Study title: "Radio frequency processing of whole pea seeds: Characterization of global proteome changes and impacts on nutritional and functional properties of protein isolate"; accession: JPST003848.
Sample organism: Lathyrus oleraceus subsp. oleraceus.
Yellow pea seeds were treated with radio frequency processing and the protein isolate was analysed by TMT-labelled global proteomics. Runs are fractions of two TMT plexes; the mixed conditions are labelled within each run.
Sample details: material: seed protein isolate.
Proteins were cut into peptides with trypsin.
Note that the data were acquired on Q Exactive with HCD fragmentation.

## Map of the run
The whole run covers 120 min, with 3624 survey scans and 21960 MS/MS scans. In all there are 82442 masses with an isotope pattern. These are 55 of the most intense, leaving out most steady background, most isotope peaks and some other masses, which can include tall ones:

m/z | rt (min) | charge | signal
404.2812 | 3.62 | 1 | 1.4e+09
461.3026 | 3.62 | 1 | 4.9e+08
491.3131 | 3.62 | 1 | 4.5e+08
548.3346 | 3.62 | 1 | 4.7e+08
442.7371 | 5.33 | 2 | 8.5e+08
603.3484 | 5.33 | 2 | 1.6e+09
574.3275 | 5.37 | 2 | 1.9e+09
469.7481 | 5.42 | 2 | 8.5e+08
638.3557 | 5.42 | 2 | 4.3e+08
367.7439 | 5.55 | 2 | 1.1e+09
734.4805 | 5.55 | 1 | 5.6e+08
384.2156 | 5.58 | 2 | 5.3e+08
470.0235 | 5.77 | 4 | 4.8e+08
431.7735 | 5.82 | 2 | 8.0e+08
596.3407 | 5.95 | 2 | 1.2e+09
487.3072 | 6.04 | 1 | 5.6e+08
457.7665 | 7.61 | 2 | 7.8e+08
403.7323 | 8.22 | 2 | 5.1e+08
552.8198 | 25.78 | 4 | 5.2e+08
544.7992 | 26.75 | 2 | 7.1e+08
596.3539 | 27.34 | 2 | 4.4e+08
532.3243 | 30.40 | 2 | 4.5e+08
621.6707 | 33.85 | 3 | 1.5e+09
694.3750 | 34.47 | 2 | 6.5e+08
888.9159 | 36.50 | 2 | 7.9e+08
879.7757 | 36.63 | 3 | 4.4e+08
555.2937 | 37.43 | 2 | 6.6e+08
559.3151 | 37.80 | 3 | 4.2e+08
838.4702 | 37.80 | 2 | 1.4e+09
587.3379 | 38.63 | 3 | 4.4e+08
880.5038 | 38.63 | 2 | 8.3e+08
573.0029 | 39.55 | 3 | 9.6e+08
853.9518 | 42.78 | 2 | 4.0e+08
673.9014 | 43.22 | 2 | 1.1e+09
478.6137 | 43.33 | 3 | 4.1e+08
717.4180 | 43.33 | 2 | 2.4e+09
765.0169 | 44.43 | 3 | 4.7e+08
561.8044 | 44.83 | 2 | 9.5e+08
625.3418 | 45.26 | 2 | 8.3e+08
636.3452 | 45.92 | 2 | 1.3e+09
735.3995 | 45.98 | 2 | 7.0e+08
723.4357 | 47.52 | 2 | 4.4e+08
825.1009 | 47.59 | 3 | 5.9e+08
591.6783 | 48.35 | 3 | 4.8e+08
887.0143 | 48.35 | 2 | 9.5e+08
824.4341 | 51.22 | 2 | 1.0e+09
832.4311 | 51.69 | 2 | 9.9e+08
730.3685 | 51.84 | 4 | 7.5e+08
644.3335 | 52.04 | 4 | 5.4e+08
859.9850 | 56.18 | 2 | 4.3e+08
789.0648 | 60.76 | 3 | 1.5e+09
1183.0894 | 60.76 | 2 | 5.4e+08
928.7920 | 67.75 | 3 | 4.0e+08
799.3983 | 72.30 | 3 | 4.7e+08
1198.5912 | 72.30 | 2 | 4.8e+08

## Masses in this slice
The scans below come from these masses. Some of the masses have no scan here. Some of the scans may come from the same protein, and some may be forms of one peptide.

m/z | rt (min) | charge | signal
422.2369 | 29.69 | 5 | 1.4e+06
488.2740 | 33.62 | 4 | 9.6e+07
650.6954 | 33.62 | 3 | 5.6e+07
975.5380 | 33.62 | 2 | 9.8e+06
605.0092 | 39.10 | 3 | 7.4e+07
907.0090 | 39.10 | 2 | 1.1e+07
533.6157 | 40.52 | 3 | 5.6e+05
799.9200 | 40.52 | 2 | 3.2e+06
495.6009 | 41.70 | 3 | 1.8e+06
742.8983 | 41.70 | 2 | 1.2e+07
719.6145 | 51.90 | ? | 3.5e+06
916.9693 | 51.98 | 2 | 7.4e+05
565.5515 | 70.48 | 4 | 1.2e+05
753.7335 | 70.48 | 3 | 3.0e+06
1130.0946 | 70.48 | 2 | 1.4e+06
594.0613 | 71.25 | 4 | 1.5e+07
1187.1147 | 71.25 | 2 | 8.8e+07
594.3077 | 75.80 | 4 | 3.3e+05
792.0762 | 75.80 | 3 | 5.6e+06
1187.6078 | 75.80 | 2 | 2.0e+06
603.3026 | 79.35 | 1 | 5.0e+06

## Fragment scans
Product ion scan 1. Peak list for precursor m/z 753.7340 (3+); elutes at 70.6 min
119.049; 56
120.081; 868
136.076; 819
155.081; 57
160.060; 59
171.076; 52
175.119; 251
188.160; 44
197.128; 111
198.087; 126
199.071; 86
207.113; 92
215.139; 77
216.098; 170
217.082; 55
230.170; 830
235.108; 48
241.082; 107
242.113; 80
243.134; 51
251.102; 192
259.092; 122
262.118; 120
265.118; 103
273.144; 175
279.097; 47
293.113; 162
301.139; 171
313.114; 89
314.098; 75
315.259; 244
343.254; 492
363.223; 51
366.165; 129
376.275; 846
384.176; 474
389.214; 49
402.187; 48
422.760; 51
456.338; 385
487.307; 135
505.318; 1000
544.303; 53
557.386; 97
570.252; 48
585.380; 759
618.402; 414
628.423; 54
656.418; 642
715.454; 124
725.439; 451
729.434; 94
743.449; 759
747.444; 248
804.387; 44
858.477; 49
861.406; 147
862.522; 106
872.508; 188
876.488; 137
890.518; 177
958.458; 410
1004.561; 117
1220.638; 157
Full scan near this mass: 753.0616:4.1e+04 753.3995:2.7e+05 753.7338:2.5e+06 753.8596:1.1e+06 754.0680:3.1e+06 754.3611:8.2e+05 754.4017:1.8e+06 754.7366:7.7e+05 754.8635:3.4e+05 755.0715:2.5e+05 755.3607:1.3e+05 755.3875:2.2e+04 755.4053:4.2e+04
Top candidate: [TMT6plex]-ILEASFNTDYEEIEK[TMT6plex]
ID confidence: almost certain
What each peak is:
mz,ion
120.08,imm. F
136.08,imm. Y
198.09,internal NT-18
199.07,internal TD-18
207.11,internal SF-28
215.14,internal LE-28
216.10,internal NT
217.08,internal TD
230.17,intact tag
235.11,internal SF
241.08,internal EE-18
243.13,internal LE
251.10,internal DY-28
259.09,internal EE
262.12,internal FN
265.12,internal YE-28
279.10,internal DY
293.11,internal YE
315.26,a1
343.25,b1
376.28,y1
456.34,b2
487.31,y2-18
505.32,y2
557.39,a3
585.38,b3
618.40,y3
628.42,a4
656.42,b4
715.45,a5
725.44,b5-18
729.43,y4-18
743.45,b5
747.44,y4
858.48,y5-18
862.52,a6
872.51,b6-18
876.49,y5
890.52,b6
1004.56,b7
1220.64,b9

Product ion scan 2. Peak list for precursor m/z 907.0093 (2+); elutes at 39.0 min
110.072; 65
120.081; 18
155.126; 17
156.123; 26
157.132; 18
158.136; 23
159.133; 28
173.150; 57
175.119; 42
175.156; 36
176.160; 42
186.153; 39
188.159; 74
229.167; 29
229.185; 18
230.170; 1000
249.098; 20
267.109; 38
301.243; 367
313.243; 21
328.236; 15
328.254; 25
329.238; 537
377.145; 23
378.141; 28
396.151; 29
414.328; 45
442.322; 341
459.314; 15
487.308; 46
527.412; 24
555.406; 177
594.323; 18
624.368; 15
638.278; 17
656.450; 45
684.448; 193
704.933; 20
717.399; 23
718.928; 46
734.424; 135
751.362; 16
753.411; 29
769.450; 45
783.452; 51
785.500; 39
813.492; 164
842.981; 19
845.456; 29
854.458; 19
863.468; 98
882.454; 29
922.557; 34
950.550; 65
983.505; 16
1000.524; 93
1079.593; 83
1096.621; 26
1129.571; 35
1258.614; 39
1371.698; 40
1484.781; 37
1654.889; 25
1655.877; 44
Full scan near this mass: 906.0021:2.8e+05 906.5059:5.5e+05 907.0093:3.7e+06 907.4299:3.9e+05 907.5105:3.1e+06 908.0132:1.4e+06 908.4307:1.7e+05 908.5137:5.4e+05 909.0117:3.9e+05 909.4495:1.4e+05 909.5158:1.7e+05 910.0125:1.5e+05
Top candidate: [TMT6plex]-VLLEEHEK[TMT6plex]ETQ
ID confidence: almost certain
What each peak is:
mz,ion
110.07,imm. H
230.17,intact tag
249.10,internal EH-18
267.11,internal EH
301.24,a1
329.24,b1
378.14,internal EEH-18
396.15,internal EEH
414.33,a2
442.32,b2
459.31,internal EK[TMT6plex]-28
487.31,internal EK[TMT6plex]
527.41,a3
555.41,b3
624.37,internal HEK[TMT6plex]
656.45,a4
684.45,b4
717.40,y4-17
718.93,b8^2+
734.42,y4
753.41,internal EHEK[TMT6plex]
783.45,b9^2+
785.50,a5
813.49,b5
845.46,y5-18
863.47,y5
922.56,a6
950.55,b6
983.51,y6-17
1000.52,y6
1079.59,b7
1129.57,y7
1258.61,y8
1371.70,y9
1484.78,y10

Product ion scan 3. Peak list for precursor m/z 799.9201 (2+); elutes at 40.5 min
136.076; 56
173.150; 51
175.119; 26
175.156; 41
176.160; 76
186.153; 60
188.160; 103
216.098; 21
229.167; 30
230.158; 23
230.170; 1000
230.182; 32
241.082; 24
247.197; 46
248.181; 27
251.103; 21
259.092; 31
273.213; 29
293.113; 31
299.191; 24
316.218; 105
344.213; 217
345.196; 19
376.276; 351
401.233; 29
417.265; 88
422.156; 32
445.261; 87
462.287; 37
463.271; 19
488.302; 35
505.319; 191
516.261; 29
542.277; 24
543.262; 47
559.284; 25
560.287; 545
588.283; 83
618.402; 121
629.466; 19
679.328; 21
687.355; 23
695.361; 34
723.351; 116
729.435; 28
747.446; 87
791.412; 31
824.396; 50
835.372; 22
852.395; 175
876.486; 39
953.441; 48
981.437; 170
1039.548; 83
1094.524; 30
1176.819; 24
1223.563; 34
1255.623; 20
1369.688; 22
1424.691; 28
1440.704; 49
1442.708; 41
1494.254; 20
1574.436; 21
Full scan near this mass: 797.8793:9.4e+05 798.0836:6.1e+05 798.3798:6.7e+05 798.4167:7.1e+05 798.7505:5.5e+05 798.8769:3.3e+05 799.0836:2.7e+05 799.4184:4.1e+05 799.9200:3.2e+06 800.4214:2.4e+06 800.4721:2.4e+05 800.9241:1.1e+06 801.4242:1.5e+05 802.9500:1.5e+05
Against scan 1, this peptide measures about 660.35 Da lighter. Shared peaks include scan 1's y1, y2, y3, y4 and y5. Moved by the same mass: that scan's b7 to 344.21 (b1 here), b9 to 560.29 (b3 here).
Top candidate: [TMT6plex]-NTDYEEIEK[TMT6plex]
ID confidence: almost certain
What each peak is:
mz,ion
136.08,imm. Y
230.17,intact tag
241.08,internal EE-18
259.09,internal EE
293.11,internal YE
316.22,a1
344.21,b1
376.28,y1
417.27,a2
422.16,internal YEE
445.26,b2
505.32,y2
542.28,b3-18
543.26,b3-17
560.29,b3
618.40,y3
695.36,a4
723.35,b4
729.44,y4-18
747.45,y4
791.41,precursor-17^2+
824.40,a5
835.37,b5-17
852.40,b5
876.49,y5
953.44,a6
981.44,b6
1039.55,y6
1094.52,b7
1223.56,b8
1255.62,y8

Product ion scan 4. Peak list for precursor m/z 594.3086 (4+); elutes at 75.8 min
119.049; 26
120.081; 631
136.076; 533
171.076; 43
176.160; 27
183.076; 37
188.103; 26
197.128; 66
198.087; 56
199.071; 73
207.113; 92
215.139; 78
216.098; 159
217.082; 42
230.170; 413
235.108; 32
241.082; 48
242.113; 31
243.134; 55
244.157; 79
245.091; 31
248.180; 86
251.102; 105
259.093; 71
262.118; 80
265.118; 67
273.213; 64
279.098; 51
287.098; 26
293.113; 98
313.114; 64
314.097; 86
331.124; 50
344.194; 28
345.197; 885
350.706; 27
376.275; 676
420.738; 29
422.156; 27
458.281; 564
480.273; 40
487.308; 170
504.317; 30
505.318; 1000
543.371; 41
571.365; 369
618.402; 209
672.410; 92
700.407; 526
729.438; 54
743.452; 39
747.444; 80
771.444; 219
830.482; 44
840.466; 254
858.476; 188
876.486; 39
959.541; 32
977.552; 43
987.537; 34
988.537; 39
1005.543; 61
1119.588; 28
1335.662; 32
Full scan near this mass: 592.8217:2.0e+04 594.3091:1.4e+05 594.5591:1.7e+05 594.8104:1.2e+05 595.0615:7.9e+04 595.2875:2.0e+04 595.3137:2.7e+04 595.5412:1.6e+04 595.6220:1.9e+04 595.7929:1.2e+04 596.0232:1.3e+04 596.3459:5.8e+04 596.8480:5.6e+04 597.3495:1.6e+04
Compared with scan 1, the neutral mass is about 115.03 Da heavier. The peaks in common include scan 1's y1, y2, y3, y4 and y5. Moved by the same mass: scan 1's b1 to 458.28 (b2 here), b2 to 571.37 (b3 here), b3 to 700.41 (b4 here), b4 to 771.44 (b5 here), b5 to 858.48 (b6 here).
Top candidate: [TMT6plex]-N[Deamidated]ILEASFNTDYEEIEK[TMT6plex]
ID confidence: almost certain
What each peak is:
mz,ion
120.08,imm. F
136.08,imm. Y
188.10,internal NT-28
198.09,internal NT-18
199.07,internal TD-18
207.11,internal SF-28
215.14,internal LE-28
216.10,internal NT
217.08,internal TD
230.17,intact tag
235.11,internal SF
241.08,internal EE-18
243.13,internal LE
244.16,y2-18^2+
251.10,internal DY-28
259.09,internal EE
262.12,internal FN
265.12,internal YE-28
279.10,internal DY
293.11,internal YE
313.11,internal NTD-18
331.12,internal NTD
345.20,b1
376.28,y1
422.16,internal YEE
458.28,b2
487.31,y2-18
505.32,y2
543.37,a3
571.37,b3
618.40,y3
672.41,a4
700.41,b4
729.44,y4-18
743.45,a5
747.44,y4
771.44,b5
830.48,a6
840.47,b6-18
858.48,b6
876.49,y5
977.55,a7
987.54,b7-18
988.54,b7-18 isotope
1005.54,b7
1119.59,b8
1335.66,b10

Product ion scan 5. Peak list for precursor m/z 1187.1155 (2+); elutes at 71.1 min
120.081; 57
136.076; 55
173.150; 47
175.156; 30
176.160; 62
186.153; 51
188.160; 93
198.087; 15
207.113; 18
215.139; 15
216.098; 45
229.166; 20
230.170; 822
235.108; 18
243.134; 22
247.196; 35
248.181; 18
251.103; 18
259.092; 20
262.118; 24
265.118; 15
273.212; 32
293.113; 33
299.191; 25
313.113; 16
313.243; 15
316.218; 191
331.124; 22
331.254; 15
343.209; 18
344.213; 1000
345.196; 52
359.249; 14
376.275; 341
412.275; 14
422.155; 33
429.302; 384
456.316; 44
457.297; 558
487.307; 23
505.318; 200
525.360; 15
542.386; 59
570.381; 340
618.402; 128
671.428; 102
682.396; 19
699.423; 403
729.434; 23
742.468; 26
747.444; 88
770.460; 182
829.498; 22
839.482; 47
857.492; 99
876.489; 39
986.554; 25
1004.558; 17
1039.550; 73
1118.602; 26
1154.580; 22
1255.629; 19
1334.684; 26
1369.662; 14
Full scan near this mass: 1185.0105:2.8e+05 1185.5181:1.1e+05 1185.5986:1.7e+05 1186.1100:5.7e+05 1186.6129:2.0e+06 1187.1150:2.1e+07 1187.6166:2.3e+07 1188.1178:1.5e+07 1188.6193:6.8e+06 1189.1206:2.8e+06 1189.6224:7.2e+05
Compared with scan 4, this peptide measures about 0.99 Da lighter. Recurring here: that scan's y1, y2, y3, y4 and y5. Shifted by that mass: that scan's b1 to 344.21, b2 to 457.30, b3 to 570.38, b4 to 699.42, b5 to 770.46.
Top candidate: [TMT6plex]-NILEASFNTDYEEIEK[TMT6plex]
ID confidence: almost certain
What each peak is:
mz,ion
120.08,imm. F
136.08,imm. Y
198.09,internal NT-18
207.11,internal SF-28
215.14,internal LE-28
216.10,internal NT
230.17,intact tag
235.11,internal SF
243.13,internal LE
259.09,internal EE
262.12,internal FN
265.12,internal YE-28
293.11,internal YE
313.11,internal NTD-18
316.22,a1
331.12,internal NTD
344.21,b1
359.25,y1-17
376.28,y1
422.16,internal YEE
429.30,a2
457.30,b2
487.31,y2-18
505.32,y2
542.39,a3
570.38,b3
618.40,y3
671.43,a4
682.40,b4-17
699.42,b4
729.43,y4-18
742.47,a5
747.44,y4
770.46,b5
829.50,a6
839.48,b6-18
857.49,b6
876.49,y5
986.55,b7-18
1004.56,b7
1039.55,y6
1118.60,b8
1154.58,y7
1255.63,y8
1334.68,b10
1369.66,y9

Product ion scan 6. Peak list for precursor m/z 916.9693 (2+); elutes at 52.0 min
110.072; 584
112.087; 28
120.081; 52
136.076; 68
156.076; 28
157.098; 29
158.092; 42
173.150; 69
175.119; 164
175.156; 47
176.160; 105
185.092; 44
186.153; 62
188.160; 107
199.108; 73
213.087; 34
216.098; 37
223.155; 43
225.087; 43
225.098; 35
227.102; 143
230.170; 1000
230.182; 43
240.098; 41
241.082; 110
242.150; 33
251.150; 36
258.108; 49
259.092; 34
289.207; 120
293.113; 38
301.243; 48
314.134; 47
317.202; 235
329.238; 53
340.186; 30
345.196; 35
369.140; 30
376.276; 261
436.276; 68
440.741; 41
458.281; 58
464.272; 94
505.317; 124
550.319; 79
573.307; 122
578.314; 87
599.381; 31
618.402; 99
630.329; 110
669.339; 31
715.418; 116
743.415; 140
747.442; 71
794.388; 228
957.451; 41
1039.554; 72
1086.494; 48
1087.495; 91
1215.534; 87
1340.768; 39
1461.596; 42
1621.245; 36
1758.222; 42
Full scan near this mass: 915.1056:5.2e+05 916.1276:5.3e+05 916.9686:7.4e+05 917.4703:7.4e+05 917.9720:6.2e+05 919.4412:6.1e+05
Compared with scan 3, the neutral mass is about 234.10 Da heavier. Recurring here: that scan's y1, y2, y3, y4 and y6. Shifted by that mass: that scan's b1 to 578.31 (b3 here), b3 to 794.39 (b5 here), b4 to 957.45 (b6 here), b5 to 1086.49 (b7 here), b6 to 1215.53 (b8 here).
Top candidate: [TMT6plex]-SFNTDYEEIEK[TMT6plex]
ID confidence: almost certain
What each peak is:
mz,ion
120.08,imm. F
136.08,imm. Y
230.17,intact tag
289.21,a1
317.20,b1
376.28,y1
436.28,a2
464.27,b2
505.32,y2
550.32,a3
578.31,b3
618.40,y3
747.44,y4
794.39,b5
957.45,b6
1039.55,y6
1086.49,b7
1215.53,b8

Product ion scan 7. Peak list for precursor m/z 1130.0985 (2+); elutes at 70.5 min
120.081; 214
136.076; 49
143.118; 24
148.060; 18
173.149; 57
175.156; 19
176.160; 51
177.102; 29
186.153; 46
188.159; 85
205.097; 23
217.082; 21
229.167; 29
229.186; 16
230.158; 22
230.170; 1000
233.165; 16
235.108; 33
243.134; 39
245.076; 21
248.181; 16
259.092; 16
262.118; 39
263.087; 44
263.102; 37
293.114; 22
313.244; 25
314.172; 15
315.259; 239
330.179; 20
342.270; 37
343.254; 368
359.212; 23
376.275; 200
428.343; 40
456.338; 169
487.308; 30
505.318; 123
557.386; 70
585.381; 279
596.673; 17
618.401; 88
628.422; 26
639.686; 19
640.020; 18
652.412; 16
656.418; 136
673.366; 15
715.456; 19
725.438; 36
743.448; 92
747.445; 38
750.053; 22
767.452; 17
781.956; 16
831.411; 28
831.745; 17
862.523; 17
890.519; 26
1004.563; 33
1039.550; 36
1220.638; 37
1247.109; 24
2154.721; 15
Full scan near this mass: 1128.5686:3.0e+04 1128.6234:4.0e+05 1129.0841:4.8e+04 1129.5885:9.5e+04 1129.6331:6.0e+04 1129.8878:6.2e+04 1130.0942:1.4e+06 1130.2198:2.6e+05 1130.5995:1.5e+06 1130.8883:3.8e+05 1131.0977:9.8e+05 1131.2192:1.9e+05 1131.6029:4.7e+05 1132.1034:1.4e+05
The same neutral mass as scan 1, at another charge and at about the same time. Shared peaks include that scan's b5, b6, b7, b9, y1, y2, y3 and y4.
Top candidate: [TMT6plex]-ILEASFNTDYEEIEK[TMT6plex]
ID confidence: almost certain
What each peak is:
mz,ion
120.08,imm. F
136.08,imm. Y
217.08,internal TD
230.17,intact tag
235.11,internal SF
243.13,internal LE
259.09,internal EE
262.12,internal FN
293.11,internal YE
314.17,internal LEA
315.26,a1
343.25,b1
376.28,y1
428.34,a2
456.34,b2
487.31,y2-18
505.32,y2
557.39,a3
585.38,b3
618.40,y3
628.42,a4
656.42,b4
715.46,a5
725.44,b5-18
743.45,b5
747.45,y4
862.52,a6
890.52,b6
1004.56,b7
1039.55,y6
1220.64,b9

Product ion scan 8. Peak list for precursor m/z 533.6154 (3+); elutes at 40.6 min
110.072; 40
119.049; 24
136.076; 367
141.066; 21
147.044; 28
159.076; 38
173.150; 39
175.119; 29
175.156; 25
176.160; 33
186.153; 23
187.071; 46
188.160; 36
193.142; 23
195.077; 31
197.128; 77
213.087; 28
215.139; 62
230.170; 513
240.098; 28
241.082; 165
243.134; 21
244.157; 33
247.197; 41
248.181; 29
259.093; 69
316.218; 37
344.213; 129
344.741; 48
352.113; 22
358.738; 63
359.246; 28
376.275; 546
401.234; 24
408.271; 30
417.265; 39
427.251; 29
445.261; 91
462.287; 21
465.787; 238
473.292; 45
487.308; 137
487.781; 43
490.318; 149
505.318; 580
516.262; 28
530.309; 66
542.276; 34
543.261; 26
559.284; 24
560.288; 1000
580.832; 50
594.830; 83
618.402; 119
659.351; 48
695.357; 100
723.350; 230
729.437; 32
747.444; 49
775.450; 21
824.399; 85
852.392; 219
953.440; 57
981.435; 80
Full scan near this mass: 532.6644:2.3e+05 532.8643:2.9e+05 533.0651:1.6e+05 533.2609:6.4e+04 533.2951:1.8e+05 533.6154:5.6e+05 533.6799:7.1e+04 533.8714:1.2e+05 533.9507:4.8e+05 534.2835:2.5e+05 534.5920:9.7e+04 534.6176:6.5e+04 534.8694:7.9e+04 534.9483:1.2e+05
The same neutral mass as scan 3, at another charge and at about the same time. Shared peaks include scan 3's b3, b4, b5, b6, y1, y2, y3 and y4.
Top candidate: [TMT6plex]-NTDYEEIEK[TMT6plex]
ID confidence: almost certain
What each peak is:
mz,ion
136.08,imm. Y
215.14,internal EI-28
230.17,intact tag
241.08,internal EE-18
243.13,internal EI
244.16,y2-18^2+
259.09,internal EE
316.22,a1
344.21,b1
359.25,y1-17
376.28,y1
417.27,a2
427.25,b2-18
445.26,b2
487.31,y2-18
505.32,y2
542.28,b3-18
543.26,b3-17
560.29,b3
618.40,y3
695.36,a4
723.35,b4
729.44,y4-18
747.44,y4
824.40,a5
852.39,b5
953.44,a6
981.44,b6

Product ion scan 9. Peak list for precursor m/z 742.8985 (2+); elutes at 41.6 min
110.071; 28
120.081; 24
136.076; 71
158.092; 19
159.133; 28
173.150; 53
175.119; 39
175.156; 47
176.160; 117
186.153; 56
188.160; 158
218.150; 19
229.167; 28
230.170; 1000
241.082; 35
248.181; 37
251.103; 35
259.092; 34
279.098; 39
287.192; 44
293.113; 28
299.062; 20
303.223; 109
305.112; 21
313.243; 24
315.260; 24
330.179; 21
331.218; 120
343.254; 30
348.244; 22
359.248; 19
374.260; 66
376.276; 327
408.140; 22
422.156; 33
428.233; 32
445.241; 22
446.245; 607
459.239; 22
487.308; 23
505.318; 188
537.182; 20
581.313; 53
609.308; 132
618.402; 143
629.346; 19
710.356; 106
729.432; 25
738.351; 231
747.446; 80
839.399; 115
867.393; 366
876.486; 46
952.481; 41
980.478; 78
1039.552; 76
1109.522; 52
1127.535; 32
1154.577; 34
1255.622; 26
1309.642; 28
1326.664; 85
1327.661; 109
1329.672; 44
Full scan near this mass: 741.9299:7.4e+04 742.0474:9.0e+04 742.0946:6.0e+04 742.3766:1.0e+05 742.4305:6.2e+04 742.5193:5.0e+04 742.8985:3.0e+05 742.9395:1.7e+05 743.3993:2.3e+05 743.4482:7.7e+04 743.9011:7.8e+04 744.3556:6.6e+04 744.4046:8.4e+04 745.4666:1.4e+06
Relative to scan 8, the neutral mass is about 114.04 Da lighter. Shared peaks include that scan's y1, y2, y3 and y4. Shifted by that mass: scan 8's b2 to 331.22 (b1 here), b3 to 446.25 (b2 here), b4 to 609.31 (b3 here), b5 to 738.35 (b4 here), b6 to 867.39 (b5 here).
Top candidate: [TMT6plex]-TDYEEIEK[TMT6plex]
ID confidence: almost certain
What each peak is:
mz,ion
136.08,imm. Y
230.17,intact tag
241.08,internal EE-18
251.10,internal DY-28
259.09,internal EE
279.10,internal DY
293.11,internal YE
303.22,a1
331.22,b1
359.25,y1-17
376.28,y1
408.14,internal DYE
422.16,internal YEE
428.23,b2-18
446.25,b2
487.31,y2-18
505.32,y2
537.18,internal DYEE
581.31,a3
609.31,b3
618.40,y3
710.36,a4
729.43,y4-18
738.35,b4
747.45,y4
839.40,a5
867.39,b5
876.49,y5
952.48,a6
980.48,b6
1039.55,y6
1109.52,b7
1154.58,y7

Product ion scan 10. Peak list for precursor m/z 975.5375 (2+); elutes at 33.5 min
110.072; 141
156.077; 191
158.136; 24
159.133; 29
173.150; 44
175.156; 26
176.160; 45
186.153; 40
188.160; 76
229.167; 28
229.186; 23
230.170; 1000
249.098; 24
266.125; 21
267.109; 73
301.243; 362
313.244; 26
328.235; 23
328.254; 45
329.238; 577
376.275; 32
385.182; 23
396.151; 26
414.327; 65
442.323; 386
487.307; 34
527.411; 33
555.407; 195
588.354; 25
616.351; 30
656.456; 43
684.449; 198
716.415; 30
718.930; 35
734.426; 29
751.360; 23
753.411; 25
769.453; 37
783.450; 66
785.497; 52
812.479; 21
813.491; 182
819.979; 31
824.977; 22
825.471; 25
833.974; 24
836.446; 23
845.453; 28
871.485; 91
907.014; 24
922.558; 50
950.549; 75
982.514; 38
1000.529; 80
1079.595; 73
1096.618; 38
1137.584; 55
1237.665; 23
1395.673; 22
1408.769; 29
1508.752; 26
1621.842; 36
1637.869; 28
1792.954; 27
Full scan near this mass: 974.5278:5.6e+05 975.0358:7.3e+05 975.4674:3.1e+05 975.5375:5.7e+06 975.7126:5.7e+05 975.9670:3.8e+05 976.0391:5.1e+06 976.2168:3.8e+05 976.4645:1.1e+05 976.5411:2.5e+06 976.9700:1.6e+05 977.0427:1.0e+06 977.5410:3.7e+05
Against scan 2, the neutral mass is about 137.06 Da heavier. Shared peaks include scan 2's b2, b3, b4, b5, b6, b7, b8^2+ and b9^2+. Shifted by that mass: that scan's y4 to 871.49 (y5 here), y5 to 1000.53 (y6 here), y6 to 1137.58 (y7 here), y8 to 1395.67 (y9 here), y9 to 1508.75 (y10 here).
Top candidate: [TMT6plex]-VLLEEHEK[TMT6plex]ETQH
ID confidence: almost certain
What each peak is:
mz,ion
110.07,imm. H
156.08,y1
230.17,intact tag
266.13,y2-18
267.11,y2-17
301.24,a1
329.24,b1
385.18,y3
396.15,internal EEH
414.33,a2
442.32,b2
487.31,internal EK[TMT6plex]
527.41,a3
555.41,b3
588.35,internal K[TMT6plex]ET
616.35,internal EK[TMT6plex]E
656.46,a4
684.45,b4
716.42,internal K[TMT6plex]ETQ
718.93,b8^2+
753.41,internal EHEK[TMT6plex]
783.45,b9^2+
785.50,a5
813.49,b5
824.98,b10-18^2+
825.47,b10-18^2+ isotope
833.97,b10^2+
871.49,y5
922.56,a6
950.55,b6
982.51,y6-18
1000.53,y6
1079.60,b7
1137.58,y7
1395.67,y9
1508.75,y10
1621.84,y11

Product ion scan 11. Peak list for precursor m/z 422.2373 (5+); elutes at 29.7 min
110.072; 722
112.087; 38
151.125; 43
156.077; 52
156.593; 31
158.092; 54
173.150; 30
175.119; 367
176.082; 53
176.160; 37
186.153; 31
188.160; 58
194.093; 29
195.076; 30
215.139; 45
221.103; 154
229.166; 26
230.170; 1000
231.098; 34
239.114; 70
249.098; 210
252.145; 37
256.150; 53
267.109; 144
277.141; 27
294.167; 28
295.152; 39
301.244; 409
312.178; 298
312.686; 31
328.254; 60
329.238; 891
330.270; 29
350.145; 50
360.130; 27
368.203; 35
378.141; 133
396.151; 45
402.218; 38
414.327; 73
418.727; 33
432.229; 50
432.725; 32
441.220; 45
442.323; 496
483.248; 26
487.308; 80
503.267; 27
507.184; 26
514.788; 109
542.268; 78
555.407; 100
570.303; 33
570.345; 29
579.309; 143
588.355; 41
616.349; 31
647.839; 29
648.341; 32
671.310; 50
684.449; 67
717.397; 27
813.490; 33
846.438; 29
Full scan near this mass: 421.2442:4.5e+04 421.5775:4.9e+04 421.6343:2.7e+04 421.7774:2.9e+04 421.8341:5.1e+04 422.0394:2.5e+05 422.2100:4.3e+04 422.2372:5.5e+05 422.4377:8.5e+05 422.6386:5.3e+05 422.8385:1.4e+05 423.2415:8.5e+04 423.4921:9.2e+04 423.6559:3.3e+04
Compared with scan 10, this peptide measures about 157.09 Da heavier. The peaks in common include that scan's b1, b2, b3, b4 and b5. Moved by the same mass: scan 10's y3 to 542.27 (y4 here).
Top candidate: [TMT6plex]-VLLEEHEK[TMT6plex]ETQ[Deamidated]HR
ID confidence: almost certain
What each peak is:
mz,ion
110.07,imm. H
112.09,imm. R-17
156.59,y2^2+
158.09,y1-17
175.12,y1
230.17,intact tag
231.10,internal ET
239.11,internal EH-28
249.10,internal EH-18
267.11,internal EH
294.17,y2-18
295.15,y2-17
301.24,a1
312.18,y2
329.24,b1
378.14,internal EEH-18
396.15,internal EEH
414.33,a2
432.23,y8^3+
441.22,y3
442.32,b2
487.31,internal EK[TMT6plex]
514.79,y6^2+
542.27,y4
555.41,b3
570.30,y7-18^2+
570.35,internal K[TMT6plex]ET-18
579.31,y7^2+
588.36,internal K[TMT6plex]ET
616.35,internal EK[TMT6plex]E
647.84,y8^2+
648.34,y8^2+ isotope
671.31,y5
684.45,b4
717.40,internal EK[TMT6plex]ET
813.49,b5

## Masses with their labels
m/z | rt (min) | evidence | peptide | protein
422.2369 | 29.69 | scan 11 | [TMT6plex]-VLLEEHEK[TMT6plex]ETQ[Deamidated]HR | Vicilin (P13918)
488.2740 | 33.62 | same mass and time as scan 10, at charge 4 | [TMT6plex]-VLLEEHEK[TMT6plex]ETQH | Vicilin (P13918)
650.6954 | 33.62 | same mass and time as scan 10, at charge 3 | [TMT6plex]-VLLEEHEK[TMT6plex]ETQH | Vicilin (P13918)
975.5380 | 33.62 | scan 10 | [TMT6plex]-VLLEEHEK[TMT6plex]ETQH | Vicilin (P13918)
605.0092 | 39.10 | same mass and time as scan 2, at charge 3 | [TMT6plex]-VLLEEHEK[TMT6plex]ETQ | Vicilin (P13918)
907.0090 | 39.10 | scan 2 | [TMT6plex]-VLLEEHEK[TMT6plex]ETQ | Vicilin (P13918)
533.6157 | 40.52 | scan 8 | [TMT6plex]-NTDYEEIEK[TMT6plex] | Vicilin (P13918)
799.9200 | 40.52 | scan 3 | [TMT6plex]-NTDYEEIEK[TMT6plex] | Vicilin (P13918)
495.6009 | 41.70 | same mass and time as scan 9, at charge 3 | [TMT6plex]-TDYEEIEK[TMT6plex] | Vicilin (P13918)
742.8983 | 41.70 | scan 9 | [TMT6plex]-TDYEEIEK[TMT6plex] | Vicilin (P13918)
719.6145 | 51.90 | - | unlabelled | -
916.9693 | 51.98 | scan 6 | [TMT6plex]-SFNTDYEEIEK[TMT6plex] | Vicilin (P13918)
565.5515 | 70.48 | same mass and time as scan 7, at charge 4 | [TMT6plex]-ILEASFNTDYEEIEK[TMT6plex] | Vicilin (P13918)
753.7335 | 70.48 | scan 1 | [TMT6plex]-ILEASFNTDYEEIEK[TMT6plex] | Vicilin (P13918)
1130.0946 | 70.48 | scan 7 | [TMT6plex]-ILEASFNTDYEEIEK[TMT6plex] | Vicilin (P13918)
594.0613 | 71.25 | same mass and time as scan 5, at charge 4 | [TMT6plex]-NILEASFNTDYEEIEK[TMT6plex] | Vicilin (P13918)
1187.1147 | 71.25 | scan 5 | [TMT6plex]-NILEASFNTDYEEIEK[TMT6plex] | Vicilin (P13918)
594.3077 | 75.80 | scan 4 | [TMT6plex]-N[Deamidated]ILEASFNTDYEEIEK[TMT6plex] | Vicilin (P13918)
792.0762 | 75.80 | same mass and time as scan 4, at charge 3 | [TMT6plex]-N[Deamidated]ILEASFNTDYEEIEK[TMT6plex] | Vicilin (P13918)
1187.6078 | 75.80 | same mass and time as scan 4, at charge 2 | [TMT6plex]-N[Deamidated]ILEASFNTDYEEIEK[TMT6plex] | Vicilin (P13918)
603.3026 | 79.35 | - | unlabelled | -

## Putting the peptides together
- Scans 1, 2, 3, 4, 5, 6, 7, 8, 9, 10 and 11: 8 peptides of Vicilin (P13918). These scans cover residues 180-208 of its 459 residues.